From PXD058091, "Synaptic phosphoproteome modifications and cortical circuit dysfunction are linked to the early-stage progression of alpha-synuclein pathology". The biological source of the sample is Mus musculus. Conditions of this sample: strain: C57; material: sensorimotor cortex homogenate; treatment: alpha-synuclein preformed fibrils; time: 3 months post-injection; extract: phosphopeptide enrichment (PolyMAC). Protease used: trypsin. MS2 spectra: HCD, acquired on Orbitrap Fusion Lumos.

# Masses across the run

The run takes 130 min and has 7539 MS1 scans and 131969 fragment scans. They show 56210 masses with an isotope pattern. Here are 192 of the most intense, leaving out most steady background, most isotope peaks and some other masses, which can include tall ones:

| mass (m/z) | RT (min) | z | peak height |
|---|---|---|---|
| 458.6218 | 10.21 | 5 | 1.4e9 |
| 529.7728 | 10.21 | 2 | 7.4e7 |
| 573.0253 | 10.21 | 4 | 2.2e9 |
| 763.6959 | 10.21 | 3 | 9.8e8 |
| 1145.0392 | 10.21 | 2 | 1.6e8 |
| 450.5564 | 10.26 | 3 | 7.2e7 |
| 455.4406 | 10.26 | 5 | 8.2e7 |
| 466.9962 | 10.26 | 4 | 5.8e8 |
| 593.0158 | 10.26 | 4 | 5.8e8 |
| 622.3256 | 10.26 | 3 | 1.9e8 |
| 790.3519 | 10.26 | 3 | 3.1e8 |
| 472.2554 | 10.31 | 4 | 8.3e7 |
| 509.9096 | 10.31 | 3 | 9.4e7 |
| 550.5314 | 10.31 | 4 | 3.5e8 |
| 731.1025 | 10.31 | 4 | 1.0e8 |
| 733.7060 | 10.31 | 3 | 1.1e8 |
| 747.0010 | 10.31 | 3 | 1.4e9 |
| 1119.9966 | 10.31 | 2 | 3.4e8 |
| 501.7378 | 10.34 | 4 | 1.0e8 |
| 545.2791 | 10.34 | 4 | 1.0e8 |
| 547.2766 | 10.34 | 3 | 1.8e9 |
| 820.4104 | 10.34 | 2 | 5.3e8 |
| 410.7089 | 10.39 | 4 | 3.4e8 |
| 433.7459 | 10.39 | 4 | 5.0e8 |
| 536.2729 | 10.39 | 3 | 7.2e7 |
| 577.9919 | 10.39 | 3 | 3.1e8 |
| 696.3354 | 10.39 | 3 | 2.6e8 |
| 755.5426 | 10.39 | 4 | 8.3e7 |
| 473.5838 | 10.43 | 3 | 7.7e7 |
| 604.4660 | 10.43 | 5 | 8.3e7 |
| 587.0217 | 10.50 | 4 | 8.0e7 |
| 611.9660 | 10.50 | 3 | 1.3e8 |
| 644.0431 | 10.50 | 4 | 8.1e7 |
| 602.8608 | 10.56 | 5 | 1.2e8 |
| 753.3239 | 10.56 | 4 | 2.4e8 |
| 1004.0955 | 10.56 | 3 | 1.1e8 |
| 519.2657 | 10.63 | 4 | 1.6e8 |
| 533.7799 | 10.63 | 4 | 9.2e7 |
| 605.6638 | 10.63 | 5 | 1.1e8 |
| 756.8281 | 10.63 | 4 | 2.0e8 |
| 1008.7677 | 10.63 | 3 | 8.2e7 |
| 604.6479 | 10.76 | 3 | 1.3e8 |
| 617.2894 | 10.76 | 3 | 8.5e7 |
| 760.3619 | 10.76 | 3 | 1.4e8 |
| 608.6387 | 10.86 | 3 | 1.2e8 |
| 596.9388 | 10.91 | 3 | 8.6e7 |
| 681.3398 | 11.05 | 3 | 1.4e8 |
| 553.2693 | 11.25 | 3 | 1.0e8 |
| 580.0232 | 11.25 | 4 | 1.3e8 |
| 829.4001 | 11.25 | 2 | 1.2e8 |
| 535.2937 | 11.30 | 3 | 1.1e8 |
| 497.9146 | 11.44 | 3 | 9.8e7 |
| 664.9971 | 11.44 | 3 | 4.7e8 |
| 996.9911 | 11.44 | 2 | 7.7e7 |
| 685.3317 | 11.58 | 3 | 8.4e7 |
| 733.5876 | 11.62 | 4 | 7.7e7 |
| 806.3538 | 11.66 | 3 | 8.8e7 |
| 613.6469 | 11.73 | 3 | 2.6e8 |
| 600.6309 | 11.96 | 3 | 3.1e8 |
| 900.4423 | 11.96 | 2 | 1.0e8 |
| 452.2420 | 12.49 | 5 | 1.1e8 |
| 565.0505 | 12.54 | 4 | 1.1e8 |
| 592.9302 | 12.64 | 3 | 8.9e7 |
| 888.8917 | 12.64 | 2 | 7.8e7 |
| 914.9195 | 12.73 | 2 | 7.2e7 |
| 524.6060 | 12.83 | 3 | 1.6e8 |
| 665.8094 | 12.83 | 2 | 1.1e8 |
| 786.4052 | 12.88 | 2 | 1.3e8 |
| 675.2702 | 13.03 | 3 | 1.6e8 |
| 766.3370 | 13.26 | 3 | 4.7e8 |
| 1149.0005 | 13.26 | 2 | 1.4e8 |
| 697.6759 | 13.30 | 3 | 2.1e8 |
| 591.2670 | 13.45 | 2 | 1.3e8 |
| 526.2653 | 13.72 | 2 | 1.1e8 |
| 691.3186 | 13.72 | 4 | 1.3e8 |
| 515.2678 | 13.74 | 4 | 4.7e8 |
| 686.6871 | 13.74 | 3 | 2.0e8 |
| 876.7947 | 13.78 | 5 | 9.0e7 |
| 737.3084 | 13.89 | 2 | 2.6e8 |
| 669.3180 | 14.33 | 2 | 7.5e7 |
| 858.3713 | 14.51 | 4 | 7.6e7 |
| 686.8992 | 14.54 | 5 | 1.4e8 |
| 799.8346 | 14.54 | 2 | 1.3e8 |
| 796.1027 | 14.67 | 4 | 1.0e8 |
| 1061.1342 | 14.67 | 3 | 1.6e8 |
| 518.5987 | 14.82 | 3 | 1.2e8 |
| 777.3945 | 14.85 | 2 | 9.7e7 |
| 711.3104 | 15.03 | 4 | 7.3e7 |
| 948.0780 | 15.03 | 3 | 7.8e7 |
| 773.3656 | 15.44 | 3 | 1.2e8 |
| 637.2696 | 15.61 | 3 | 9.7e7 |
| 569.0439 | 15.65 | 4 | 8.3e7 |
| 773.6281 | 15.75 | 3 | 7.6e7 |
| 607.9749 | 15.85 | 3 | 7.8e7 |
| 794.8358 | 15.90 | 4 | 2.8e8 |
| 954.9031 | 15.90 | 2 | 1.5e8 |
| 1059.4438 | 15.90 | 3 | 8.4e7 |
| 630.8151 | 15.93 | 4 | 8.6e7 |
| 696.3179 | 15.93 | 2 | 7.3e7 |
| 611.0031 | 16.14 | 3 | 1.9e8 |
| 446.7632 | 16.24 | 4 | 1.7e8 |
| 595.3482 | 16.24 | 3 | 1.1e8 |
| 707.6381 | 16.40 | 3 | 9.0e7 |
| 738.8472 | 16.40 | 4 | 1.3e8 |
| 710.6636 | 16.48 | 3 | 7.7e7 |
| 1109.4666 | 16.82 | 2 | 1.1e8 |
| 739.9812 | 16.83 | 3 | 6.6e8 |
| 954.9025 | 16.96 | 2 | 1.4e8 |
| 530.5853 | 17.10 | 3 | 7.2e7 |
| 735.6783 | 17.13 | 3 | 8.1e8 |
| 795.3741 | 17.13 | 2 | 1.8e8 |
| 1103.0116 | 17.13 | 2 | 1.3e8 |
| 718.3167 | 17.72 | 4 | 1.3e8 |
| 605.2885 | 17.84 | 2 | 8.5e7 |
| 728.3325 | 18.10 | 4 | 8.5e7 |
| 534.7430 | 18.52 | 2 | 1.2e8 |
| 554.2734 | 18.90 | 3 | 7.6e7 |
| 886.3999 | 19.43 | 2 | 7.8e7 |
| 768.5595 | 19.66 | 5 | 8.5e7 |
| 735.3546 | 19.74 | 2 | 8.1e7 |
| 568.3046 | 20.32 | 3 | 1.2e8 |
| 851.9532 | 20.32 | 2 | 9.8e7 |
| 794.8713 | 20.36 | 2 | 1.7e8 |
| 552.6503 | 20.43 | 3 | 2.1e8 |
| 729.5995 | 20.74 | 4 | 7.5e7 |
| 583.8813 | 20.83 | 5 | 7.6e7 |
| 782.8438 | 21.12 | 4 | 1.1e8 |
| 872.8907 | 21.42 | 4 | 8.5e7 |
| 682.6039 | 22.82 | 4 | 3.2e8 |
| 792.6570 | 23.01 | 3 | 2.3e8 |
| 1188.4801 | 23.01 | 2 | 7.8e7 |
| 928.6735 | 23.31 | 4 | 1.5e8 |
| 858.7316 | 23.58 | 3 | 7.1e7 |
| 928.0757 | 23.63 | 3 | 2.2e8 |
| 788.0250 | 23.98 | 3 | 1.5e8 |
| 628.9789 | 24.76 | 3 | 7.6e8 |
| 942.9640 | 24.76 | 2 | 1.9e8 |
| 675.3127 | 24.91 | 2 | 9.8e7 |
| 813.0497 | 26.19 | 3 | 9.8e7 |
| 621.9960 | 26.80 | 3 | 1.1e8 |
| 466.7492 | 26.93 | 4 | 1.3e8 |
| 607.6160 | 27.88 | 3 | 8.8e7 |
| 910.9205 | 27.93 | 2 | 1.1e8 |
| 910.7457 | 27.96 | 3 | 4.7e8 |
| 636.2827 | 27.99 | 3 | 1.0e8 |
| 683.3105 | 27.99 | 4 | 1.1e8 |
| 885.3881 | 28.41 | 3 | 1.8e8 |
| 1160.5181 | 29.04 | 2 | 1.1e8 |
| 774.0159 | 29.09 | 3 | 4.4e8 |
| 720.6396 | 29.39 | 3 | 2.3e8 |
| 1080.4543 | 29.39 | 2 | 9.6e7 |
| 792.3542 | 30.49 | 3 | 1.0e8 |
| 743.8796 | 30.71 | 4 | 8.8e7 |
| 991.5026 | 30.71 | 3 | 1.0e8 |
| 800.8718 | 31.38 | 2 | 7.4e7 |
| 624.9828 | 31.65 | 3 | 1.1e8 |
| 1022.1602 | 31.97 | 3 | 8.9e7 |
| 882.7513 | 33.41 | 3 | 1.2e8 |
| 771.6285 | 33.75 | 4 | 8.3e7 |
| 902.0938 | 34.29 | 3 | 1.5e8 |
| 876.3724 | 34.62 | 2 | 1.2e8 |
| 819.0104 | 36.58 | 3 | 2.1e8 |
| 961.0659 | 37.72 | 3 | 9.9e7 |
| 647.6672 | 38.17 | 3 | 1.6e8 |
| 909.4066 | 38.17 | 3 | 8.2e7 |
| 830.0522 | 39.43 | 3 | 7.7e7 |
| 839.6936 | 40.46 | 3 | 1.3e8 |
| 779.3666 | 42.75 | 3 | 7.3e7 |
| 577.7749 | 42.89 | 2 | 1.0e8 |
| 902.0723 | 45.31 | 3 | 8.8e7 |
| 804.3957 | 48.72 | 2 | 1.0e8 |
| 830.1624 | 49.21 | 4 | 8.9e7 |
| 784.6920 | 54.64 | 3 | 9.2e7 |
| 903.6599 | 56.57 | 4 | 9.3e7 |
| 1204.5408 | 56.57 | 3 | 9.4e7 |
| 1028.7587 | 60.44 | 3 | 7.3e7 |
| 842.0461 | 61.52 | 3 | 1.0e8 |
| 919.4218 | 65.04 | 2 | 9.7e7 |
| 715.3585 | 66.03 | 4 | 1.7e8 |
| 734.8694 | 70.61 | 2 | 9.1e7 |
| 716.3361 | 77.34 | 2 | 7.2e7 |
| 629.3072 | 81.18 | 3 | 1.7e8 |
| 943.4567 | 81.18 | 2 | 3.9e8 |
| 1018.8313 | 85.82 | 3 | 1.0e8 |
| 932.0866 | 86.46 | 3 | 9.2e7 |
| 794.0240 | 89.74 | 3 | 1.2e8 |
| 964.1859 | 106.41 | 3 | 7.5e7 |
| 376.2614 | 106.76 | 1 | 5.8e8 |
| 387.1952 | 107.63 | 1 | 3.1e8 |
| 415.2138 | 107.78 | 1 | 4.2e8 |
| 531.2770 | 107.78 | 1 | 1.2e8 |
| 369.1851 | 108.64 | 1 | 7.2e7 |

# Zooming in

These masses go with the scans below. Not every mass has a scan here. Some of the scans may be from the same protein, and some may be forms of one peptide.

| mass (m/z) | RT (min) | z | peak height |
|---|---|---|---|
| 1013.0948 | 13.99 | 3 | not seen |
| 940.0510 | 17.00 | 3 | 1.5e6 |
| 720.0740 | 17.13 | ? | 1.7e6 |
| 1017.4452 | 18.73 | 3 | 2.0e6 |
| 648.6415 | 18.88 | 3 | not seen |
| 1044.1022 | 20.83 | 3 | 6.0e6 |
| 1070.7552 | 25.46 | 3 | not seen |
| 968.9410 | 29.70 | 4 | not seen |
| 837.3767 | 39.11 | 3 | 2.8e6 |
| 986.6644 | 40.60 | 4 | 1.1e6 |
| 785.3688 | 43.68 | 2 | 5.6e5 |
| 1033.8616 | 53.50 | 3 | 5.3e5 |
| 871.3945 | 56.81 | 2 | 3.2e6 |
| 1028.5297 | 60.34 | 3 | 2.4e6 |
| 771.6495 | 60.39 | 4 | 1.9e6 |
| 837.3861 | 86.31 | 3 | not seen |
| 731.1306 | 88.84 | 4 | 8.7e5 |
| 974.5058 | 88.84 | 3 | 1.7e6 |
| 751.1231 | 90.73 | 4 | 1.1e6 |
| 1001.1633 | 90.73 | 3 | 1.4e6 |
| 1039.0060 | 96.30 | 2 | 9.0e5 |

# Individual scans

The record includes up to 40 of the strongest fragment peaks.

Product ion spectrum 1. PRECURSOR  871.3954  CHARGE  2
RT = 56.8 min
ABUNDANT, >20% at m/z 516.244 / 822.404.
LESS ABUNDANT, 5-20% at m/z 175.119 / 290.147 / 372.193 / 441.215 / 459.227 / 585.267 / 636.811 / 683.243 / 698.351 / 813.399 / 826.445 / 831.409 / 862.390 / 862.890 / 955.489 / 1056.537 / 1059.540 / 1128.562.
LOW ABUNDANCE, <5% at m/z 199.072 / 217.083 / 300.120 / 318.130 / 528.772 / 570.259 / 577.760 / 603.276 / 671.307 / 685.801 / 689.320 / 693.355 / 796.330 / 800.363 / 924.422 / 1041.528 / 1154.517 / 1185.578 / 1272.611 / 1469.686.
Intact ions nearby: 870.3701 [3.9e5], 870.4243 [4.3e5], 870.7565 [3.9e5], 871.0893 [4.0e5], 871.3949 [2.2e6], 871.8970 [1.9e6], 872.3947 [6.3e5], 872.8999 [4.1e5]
Sequence: (pyro)-QFLSETEKLS(ph)PEDR (prob. 0.99)
From: Ubiquitin carboxyl-terminal hydrolase isozyme L1 (Uchl1, Q9R0P9)
Explained peaks:
ion	m/z
y1	175.119
y2	290.147
y4	516.244
y5	683.243
y6	796.330
y7	924.422
y9	1154.517
y9^2	577.760
y11^2	685.801
b3	372.193
b4	459.227
b6	689.320
b9	1059.540
y5-98	585.267
y6-98	698.351
y7-98	826.445
y8-98	955.489
y9-98	1056.537
y9-98^2	528.772
y10-98	1185.578
y11-98	1272.611
y11-98^2	636.811
y12-98^2	693.355
b4-18	441.215
b5-18	570.259
b6-18	671.307
b9-18	1041.528
b10-98	1128.562
b13-98	1469.686
prec-98^2	822.404
prec-18^2	862.390
internal-SE-18	199.072
internal-SE	217.083
internal-SET-18	300.120
internal-SET	318.130
prec-18^2 M+1	862.890

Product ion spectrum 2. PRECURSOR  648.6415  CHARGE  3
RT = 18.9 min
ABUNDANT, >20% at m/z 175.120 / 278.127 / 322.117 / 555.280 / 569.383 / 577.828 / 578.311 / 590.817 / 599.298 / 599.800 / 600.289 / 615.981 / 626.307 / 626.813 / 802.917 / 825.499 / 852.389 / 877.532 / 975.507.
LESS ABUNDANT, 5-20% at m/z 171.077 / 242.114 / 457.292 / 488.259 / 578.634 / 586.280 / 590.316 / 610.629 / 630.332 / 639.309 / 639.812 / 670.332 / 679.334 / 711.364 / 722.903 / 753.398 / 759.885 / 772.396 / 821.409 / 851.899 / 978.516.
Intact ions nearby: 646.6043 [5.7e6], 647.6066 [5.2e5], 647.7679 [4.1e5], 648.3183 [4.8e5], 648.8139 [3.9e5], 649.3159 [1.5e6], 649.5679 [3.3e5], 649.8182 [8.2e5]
Sequence: (ac)-AGAC(cam)GKPHMS(ph)PASLPGKR (prob. 0.90)
From: Ribosome biogenesis protein BOP1 (Bop1, P97452)
Explained peaks:
ion	m/z
y1	175.120
y4	457.292
y8	825.499
y12^2	679.334
y15^2	851.899
b2	171.077
b3	242.114
y14-98^2	722.903
y15-98^2	802.917
prec-98^3	615.981

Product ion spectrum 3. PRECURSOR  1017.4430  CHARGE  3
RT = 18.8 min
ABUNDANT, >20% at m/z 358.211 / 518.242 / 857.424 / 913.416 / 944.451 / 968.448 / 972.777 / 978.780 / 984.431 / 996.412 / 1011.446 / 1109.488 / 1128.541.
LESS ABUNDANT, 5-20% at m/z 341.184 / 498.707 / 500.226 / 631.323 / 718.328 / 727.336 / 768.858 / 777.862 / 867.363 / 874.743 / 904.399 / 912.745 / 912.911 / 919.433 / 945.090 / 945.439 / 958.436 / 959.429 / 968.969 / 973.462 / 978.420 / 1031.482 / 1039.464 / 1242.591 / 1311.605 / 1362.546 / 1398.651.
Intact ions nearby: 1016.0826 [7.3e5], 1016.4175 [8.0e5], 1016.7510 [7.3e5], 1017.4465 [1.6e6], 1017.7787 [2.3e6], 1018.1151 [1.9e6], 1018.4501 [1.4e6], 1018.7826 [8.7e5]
Sequence: TPDGGHSSQEIKSETSS(ph)NPSSPEIC(cam)PNK (prob. 0.60); else TPDGGHSSQEIKSETS(ph)SNPSSPEIC(cam)PNK (prob. 0.25); else TPDGGHSSQEIKS(ph)ETSSNPSSPEIC(cam)PNK (prob. 0.05); else TPDGGHSSQEIKSET(ph)SSNPSSPEIC(cam)PNK (prob. 0.05)
From: Rap1 GTPase-activating protein 2 (Rap1gap2, Q5SVL6)
Explained peaks under the best match:
ion	m/z
y3	358.211
y4	518.242
y5	631.323
y7	857.424
y8	944.451
y9	1031.482
y10	1128.541
y11	1242.591
b9	867.363
b10	996.412
b10^2	498.707
b11	1109.488
b14^2	727.336
b15^2	777.862
y3-17	341.184
y12-98	1311.605
y13-98	1398.651
b14-18^2	718.328
b15-18^2	768.858
b18-98^2	912.911
prec-18^3	1011.446
b18-98^2 M+1	913.416

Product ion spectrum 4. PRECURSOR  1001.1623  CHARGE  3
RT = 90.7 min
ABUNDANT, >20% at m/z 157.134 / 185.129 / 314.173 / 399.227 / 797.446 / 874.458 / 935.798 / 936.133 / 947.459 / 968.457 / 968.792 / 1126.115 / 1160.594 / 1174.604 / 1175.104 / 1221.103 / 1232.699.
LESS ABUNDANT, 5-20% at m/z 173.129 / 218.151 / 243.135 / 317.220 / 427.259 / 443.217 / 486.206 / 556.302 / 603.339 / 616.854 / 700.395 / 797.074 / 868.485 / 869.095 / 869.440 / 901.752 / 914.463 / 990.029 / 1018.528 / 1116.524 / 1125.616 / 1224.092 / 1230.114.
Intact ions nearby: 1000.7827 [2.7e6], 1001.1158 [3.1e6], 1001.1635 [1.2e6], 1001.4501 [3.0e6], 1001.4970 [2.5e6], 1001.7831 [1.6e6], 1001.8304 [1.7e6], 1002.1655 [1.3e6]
Sequence: ALELEPLELEGS(ph)LAGS(ph)PPGLAPPPPPHR (prob. 0.90)
From: Proline-rich protein 7 (Prr7, Q3V0I2)
Explained peaks:
ion	m/z
y5	603.339
y6	700.395
y7	797.446
y7^2	399.227
y8	868.485
y12	1232.699
y12^2	616.854
b2	185.129
b3	314.173
b4	427.259
b5	556.302
y23-98^2	1174.604
a2	157.134
y23-98^2 M+1	1175.104

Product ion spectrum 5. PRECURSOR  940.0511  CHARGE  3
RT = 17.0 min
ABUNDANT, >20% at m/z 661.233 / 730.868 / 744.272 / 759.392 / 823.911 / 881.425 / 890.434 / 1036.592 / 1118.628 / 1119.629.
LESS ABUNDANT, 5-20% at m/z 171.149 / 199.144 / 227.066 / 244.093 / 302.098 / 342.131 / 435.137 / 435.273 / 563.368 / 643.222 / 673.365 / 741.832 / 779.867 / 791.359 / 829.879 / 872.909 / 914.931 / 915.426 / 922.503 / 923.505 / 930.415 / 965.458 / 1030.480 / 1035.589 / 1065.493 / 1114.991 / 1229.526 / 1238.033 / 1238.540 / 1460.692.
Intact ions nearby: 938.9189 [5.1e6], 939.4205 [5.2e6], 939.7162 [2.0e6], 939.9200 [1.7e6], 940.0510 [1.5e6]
Sequence: not identified

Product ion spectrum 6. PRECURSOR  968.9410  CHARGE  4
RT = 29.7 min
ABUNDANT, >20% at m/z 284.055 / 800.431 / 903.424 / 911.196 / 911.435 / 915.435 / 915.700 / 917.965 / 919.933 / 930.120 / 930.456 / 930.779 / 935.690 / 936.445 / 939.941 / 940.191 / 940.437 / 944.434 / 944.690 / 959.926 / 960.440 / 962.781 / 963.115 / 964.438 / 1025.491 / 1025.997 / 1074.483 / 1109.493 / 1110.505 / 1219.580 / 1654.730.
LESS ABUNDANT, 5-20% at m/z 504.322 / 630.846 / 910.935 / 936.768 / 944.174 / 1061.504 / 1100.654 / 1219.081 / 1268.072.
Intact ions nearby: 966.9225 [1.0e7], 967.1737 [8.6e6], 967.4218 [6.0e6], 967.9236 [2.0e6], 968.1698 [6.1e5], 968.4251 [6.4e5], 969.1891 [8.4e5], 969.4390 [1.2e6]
Sequence: no peptide assigned

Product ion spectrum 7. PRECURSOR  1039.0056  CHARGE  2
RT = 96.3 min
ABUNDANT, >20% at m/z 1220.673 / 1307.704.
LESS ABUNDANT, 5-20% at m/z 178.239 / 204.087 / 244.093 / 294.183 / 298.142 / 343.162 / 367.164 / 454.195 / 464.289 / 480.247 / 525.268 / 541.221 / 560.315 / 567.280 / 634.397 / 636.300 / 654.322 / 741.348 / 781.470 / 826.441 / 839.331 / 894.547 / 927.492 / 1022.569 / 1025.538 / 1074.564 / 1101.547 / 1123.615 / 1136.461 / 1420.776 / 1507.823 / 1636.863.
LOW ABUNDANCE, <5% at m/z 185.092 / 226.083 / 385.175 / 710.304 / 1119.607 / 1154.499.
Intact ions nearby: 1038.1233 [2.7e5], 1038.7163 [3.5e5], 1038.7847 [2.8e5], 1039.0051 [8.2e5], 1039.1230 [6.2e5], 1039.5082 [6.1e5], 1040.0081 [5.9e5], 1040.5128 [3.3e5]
Sequence: S(ph)SSVESLSPGGDLFGLGIFK (prob. 0.45); else SSS(ph)VESLSPGGDLFGLGIFK (prob. 0.35); else SS(ph)SVESLSPGGDLFGLGIFK (prob. 0.20)
From: A-kinase anchor protein 6 (Akap6, Q2VEB4)
Explained peaks under the best match:
ion	m/z
y2	294.183
y4	464.289
y6	634.397
y7	781.470
y8	894.547
y11	1123.615
y12	1220.673
y13	1307.704
y15	1507.823
y16	1636.863
b3-98	244.093
b4-98	343.162
internal-SP	185.092

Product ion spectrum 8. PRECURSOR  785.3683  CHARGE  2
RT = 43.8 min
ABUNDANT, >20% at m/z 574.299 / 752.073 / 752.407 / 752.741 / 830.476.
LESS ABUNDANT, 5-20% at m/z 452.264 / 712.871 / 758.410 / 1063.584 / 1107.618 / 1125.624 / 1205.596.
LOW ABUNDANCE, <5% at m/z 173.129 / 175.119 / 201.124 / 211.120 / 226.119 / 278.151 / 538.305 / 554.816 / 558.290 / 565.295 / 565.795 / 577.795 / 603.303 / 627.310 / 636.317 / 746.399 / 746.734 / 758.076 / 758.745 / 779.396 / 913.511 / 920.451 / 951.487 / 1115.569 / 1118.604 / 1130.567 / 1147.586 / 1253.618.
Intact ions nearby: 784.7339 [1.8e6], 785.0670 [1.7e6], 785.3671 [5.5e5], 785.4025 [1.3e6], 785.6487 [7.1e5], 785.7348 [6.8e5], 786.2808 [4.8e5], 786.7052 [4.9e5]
Sequence: SLSS(ph)PTDNLELSAR (prob. 0.45); else SLS(ph)SPTDNLELSAR (prob. 0.15)
From: ARF GTPase-activating protein GIT1 (Git1, Q68FF6), if the peptide is right
Explained peaks under the best match:
ion	m/z
y1	175.119
y10	1115.569
y10^2	558.290
b2	201.124
y12-98^2	636.317
a2	173.129

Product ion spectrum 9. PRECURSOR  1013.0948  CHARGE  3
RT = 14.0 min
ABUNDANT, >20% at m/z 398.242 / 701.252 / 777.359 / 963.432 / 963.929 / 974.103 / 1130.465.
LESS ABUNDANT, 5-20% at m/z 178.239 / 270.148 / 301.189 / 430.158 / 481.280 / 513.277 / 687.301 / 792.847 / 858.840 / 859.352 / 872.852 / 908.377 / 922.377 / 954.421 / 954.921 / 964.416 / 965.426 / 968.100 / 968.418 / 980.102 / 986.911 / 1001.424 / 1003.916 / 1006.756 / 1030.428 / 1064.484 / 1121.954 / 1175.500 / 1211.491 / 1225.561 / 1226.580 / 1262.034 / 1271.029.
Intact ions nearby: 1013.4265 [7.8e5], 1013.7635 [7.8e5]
Sequence: GADDAKEGDGASHTSQGC(cam)VESAEPTT(ph)PPGK as its M+1 isotope (prob. 0.90)
From: A-kinase anchor protein 6 (Akap6, Q2VEB4)
Explained peaks:
ion	m/z
y3	301.189
y4	398.242
y7	777.359
y10	1064.484
y23^2	1175.500
b5	430.158
b7	687.301
b9	859.352
b13	1211.491
b17^2	792.847
b18^2	872.852
b19^2	922.377
b20^2	986.911
b21^2	1030.428
b23^2	1130.465
y5-98	481.280
b23-17^2	1121.954
b26-98^2	1271.029
prec-98^3	980.102
prec-18^3	1006.756

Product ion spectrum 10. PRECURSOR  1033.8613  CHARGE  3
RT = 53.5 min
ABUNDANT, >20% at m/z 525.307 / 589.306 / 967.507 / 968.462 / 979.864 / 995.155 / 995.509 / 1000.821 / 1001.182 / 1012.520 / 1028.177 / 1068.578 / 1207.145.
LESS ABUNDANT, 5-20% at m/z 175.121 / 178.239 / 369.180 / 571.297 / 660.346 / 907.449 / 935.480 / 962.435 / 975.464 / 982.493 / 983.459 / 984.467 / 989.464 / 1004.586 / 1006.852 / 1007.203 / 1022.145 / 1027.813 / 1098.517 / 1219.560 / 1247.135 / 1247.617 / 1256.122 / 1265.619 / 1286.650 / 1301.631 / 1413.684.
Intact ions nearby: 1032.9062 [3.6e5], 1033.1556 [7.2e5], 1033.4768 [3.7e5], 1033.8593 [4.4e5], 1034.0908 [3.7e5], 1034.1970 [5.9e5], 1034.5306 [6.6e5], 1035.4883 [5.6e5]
Sequence: KQELANSSDVTLPDRPLS(ph)PPLTAPPTM(ox)K (prob. 0.60)
From: Rap1 GTPase-activating protein 2 (Rap1gap2, Q5SVL6), if the peptide is right
Explained peaks:
ion	m/z
y5	589.306
y6	660.346
y10	1068.578
y16^2	907.449
y23^2	1265.619
b12	1286.650
b23^2	1256.122
y5-64	525.307
y5-18	571.297
y10-64	1004.586
y26-17^2	1413.684
b3-17	369.180
b18-98^2	967.507
b23-98^2	1207.145
b23-18^2	1247.135
b23-17^2	1247.617
prec-98^3	1001.182
prec-64^3	1012.520
prec-17^3	1028.177

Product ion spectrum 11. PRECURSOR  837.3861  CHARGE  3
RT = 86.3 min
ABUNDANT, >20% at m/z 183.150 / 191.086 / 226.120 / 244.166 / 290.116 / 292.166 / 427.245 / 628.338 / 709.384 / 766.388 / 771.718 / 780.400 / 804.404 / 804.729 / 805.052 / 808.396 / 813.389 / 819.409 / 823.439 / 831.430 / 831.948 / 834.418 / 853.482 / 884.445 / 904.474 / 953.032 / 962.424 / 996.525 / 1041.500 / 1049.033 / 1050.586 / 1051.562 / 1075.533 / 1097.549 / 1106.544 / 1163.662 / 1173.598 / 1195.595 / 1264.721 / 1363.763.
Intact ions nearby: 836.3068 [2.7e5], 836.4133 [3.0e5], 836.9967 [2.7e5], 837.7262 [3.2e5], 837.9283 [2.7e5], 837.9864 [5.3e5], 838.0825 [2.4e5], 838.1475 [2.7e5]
Sequence: S(ph)MDSSDLSDGAVTLQEYLELKK as its M+1 isotope (prob. 0.30); else SMDS(ph)SDLSDGAVTLQEYLELKK as its M+1 isotope (prob. 0.15); else SMDSSDLS(ph)DGAVTLQEYLELKK as its M+1 isotope (prob. 0.10); else SMDSS(ph)DLSDGAVTLQEYLELKK as its M+1 isotope (prob. 0.05)
From: ARF GTPase-activating protein GIT1 (Git1, Q68FF6), if the peptide is right
Explained peaks under the best match:
ion	m/z
y8	1050.586
y9	1163.662
y10	1264.721
y11	1363.763
y18-17^2	996.525
y20-17^2	1097.549
prec-98^3	804.404

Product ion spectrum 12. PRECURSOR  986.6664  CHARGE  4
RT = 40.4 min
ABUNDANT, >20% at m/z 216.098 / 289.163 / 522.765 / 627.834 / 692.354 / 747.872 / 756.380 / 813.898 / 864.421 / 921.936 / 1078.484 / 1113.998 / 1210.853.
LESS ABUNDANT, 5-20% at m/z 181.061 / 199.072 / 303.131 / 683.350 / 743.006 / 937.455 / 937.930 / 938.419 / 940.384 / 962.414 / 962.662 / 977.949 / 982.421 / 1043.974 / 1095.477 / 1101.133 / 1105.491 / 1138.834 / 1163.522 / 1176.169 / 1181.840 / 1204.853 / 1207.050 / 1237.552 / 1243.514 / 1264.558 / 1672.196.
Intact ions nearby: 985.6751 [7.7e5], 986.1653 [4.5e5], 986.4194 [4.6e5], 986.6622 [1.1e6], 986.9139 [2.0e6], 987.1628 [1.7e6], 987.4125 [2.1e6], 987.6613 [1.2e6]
Sequence: no reliable match

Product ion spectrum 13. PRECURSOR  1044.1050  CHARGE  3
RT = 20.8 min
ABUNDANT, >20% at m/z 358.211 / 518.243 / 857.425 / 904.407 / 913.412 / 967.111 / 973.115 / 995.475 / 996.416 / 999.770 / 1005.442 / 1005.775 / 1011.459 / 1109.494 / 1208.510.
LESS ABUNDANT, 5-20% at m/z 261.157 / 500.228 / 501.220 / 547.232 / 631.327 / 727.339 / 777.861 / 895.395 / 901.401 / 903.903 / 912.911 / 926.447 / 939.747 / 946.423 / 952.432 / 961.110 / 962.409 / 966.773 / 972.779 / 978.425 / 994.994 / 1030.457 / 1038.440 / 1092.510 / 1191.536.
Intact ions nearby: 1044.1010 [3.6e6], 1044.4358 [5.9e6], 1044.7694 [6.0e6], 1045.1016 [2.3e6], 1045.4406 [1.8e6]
Sequence: TPDGGHSSQEIKSETSS(ph)NPSS(ph)PEIC(cam)PNK (prob. 0.55); else TPDGGHSSQEIKSETS(ph)SNPSS(ph)PEIC(cam)PNK (prob. 0.30)
From: Rap1 GTPase-activating protein 2 (Rap1gap2, Q5SVL6), if the peptide is right
Explained peaks under the best match:
ion	m/z
y2	261.157
y3	358.211
y4	518.243
y5	631.327
y7	857.425
y10	1208.510
b10	996.416
b11	1109.494
b14^2	727.339
b15^2	777.861
y4-18	500.228
y4-17	501.220
y8-98	926.447
y17-98^2	962.409
b6-18	547.232
b18-98^2	912.911
b18-98^2 M+1	913.412

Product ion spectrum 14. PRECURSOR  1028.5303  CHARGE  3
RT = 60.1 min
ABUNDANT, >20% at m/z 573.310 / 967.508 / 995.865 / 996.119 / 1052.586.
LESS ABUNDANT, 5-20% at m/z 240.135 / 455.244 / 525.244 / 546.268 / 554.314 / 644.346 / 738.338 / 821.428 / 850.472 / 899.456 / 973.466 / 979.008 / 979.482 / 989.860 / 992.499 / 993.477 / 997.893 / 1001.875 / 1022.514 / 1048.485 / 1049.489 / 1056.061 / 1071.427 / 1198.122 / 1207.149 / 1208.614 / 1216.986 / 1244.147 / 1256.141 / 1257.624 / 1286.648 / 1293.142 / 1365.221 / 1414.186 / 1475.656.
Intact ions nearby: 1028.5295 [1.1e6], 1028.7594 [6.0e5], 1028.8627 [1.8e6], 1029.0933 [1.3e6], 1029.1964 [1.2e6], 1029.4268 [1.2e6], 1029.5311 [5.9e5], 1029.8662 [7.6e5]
Sequence: KQELANSSDVTLPDRPLS(ph)PPLTAPPTMK (prob. 0.90)
From: Rap1 GTPase-activating protein 2 (Rap1gap2, Q5SVL6)
Explained peaks:
ion	m/z
y5	573.310
y6	644.346
y10	1052.586
y16^2	899.456
y19^2	1056.061
y23^2	1257.624
y24^2	1293.142
b9	973.466
b23^2	1256.141
y16-98^2	850.472
y24-98^2	1244.147
y26-98^2	1365.221
b2-17	240.135
b18-98^2	967.508
b23-98^2	1207.149
prec-98^3	995.865
prec-18^3	1022.514

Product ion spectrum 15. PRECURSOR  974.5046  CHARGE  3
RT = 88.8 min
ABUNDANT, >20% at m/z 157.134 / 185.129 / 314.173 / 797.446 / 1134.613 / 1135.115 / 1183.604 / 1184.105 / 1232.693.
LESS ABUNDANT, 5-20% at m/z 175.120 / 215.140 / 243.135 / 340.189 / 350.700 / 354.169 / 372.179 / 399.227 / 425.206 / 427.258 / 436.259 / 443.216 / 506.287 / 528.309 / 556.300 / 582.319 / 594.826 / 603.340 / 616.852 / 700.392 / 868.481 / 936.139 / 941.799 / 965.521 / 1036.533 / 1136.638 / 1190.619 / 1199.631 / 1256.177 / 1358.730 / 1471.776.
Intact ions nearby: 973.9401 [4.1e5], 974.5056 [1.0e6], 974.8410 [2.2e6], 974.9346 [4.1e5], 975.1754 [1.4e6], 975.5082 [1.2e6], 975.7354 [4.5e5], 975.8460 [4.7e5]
Against scan 4, this peptide measures about 79.97 Da lighter. Shared peaks include scan 4's b5, y5, y6, y7, y7^2, y8, y12 and y12^2.
Sequence: ALELEPLELEGSLAGS(ph)PPGLAPPPPPHR (prob. 0.85)
From: Proline-rich protein 7 (Prr7, Q3V0I2)
Explained peaks:
ion	m/z
y1	175.120
y4	506.287
y5	603.340
y6	700.392
y6^2	350.700
y7	797.446
y7^2	399.227
y8	868.481
y12	1232.693
y12^2	616.852
y23^2	1183.604
b2	185.129
b3	314.173
b4	427.258
b5	556.300
y14-98	1358.730
y23-98^2	1134.613
a2	157.134
a5	528.309
internal-LE-28	215.140
internal-LE	243.135
internal-LEP	340.189
internal-ELE-18	354.169
internal-ELE	372.179
internal-PPGLA	436.259
internal-PLELE	582.319
y23-98^2 M+1	1135.115
y23^2 M+1	1184.105

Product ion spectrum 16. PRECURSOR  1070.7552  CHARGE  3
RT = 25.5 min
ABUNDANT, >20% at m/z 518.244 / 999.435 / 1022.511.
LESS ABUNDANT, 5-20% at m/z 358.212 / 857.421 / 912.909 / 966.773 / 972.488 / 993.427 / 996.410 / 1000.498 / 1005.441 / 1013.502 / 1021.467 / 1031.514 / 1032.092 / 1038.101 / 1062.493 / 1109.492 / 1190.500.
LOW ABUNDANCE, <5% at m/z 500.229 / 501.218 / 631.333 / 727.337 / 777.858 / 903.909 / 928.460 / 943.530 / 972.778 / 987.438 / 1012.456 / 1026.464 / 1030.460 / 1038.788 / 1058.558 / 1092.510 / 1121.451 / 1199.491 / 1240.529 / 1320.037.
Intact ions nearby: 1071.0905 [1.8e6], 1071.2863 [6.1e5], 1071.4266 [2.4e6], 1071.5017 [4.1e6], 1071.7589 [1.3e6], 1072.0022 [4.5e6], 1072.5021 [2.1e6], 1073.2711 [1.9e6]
Sequence: TPDGGHSSQEIKSETSS(ph)NPS(ph)S(ph)PEIC(cam)PNK (prob. 0.40); else TPDGGHSSQEIKSETS(ph)SNPS(ph)S(ph)PEIC(cam)PNK (prob. 0.35); else TPDGGHSSQEIKSET(ph)SSNPS(ph)S(ph)PEIC(cam)PNK (prob. 0.05)
From: Rap1 GTPase-activating protein 2 (Rap1gap2, Q5SVL6)
Explained peaks under the best match:
ion	m/z
y3	358.212
y4	518.244
y5	631.333
y7	857.421
b10	996.410
b11	1109.492
b14^2	727.337
b15^2	777.858
y4-18	500.229
y4-17	501.218
y10-98	1190.500
b18-98^2	912.909
prec-98^3	1038.101

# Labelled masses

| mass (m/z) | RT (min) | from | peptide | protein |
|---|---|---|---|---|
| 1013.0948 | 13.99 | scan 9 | GADDAKEGDGASHTSQGC(cam)VESAEPTT(ph)PPGK as its M+1 isotope | Akap6 |
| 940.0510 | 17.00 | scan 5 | unassigned | - |
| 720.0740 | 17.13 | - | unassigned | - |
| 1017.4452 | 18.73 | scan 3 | TPDGGHSSQEIKSETSS(ph)NPSSPEIC(cam)PNK (site uncertain) | Rap1gap2 |
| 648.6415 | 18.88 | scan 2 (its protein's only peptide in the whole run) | (ac)-AGAC(cam)GKPHMS(ph)PASLPGKR | Bop1 (rests on one peptide) |
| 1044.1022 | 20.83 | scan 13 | TPDGGHSSQEIKSETSS(ph)NPSS(ph)PEIC(cam)PNK (uncertain) | Rap1gap2, if the peptide is right |
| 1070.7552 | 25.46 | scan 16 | TPDGGHSSQEIKSETSS(ph)NPS(ph)S(ph)PEIC(cam)PNK (site uncertain) | Rap1gap2 |
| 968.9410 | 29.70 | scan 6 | unassigned | - |
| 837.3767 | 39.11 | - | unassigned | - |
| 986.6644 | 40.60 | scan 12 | unassigned | - |
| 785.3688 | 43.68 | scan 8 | SLSS(ph)PTDNLELSAR (only a guess) | Git1, if the peptide is right |
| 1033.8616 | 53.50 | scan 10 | KQELANSSDVTLPDRPLS(ph)PPLTAPPTM(ox)K (uncertain) | Rap1gap2, if the peptide is right |
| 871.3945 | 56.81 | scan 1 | (pyro)-QFLSETEKLS(ph)PEDR | Uchl1 |
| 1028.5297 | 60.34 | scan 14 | KQELANSSDVTLPDRPLS(ph)PPLTAPPTMK | Rap1gap2 |
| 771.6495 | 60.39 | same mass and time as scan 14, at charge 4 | KQELANSSDVTLPDRPLS(ph)PPLTAPPTMK | Rap1gap2 |
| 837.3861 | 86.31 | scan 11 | S(ph)MDSSDLSDGAVTLQEYLELKK as its M+1 isotope (only a guess) | Git1, if the peptide is right |
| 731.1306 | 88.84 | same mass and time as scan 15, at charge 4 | ALELEPLELEGSLAGS(ph)PPGLAPPPPPHR | Prr7 |
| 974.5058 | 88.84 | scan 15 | ALELEPLELEGSLAGS(ph)PPGLAPPPPPHR | Prr7 |
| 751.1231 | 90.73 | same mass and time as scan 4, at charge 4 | ALELEPLELEGS(ph)LAGS(ph)PPGLAPPPPPHR | Prr7 |
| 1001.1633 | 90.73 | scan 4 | ALELEPLELEGS(ph)LAGS(ph)PPGLAPPPPPHR | Prr7 |
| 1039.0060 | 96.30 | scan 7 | S(ph)SSVESLSPGGDLFGLGIFK (site uncertain) | Akap6 |

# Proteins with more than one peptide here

- Scans 3, 14 and 16: 2 peptides of Rap1 GTPase-activating protein 2 (Rap1gap2, Q5SVL6). These scans cover residues 9-36 and 574-601 of its 712 residues. Scans 10 and 13 may belong here too.
- Scans 7 and 9: 2 peptides of A-kinase anchor protein 6 (Akap6, Q2VEB4). These scans cover residues 1562-1581 and 2210-2239 of its 2308 residues.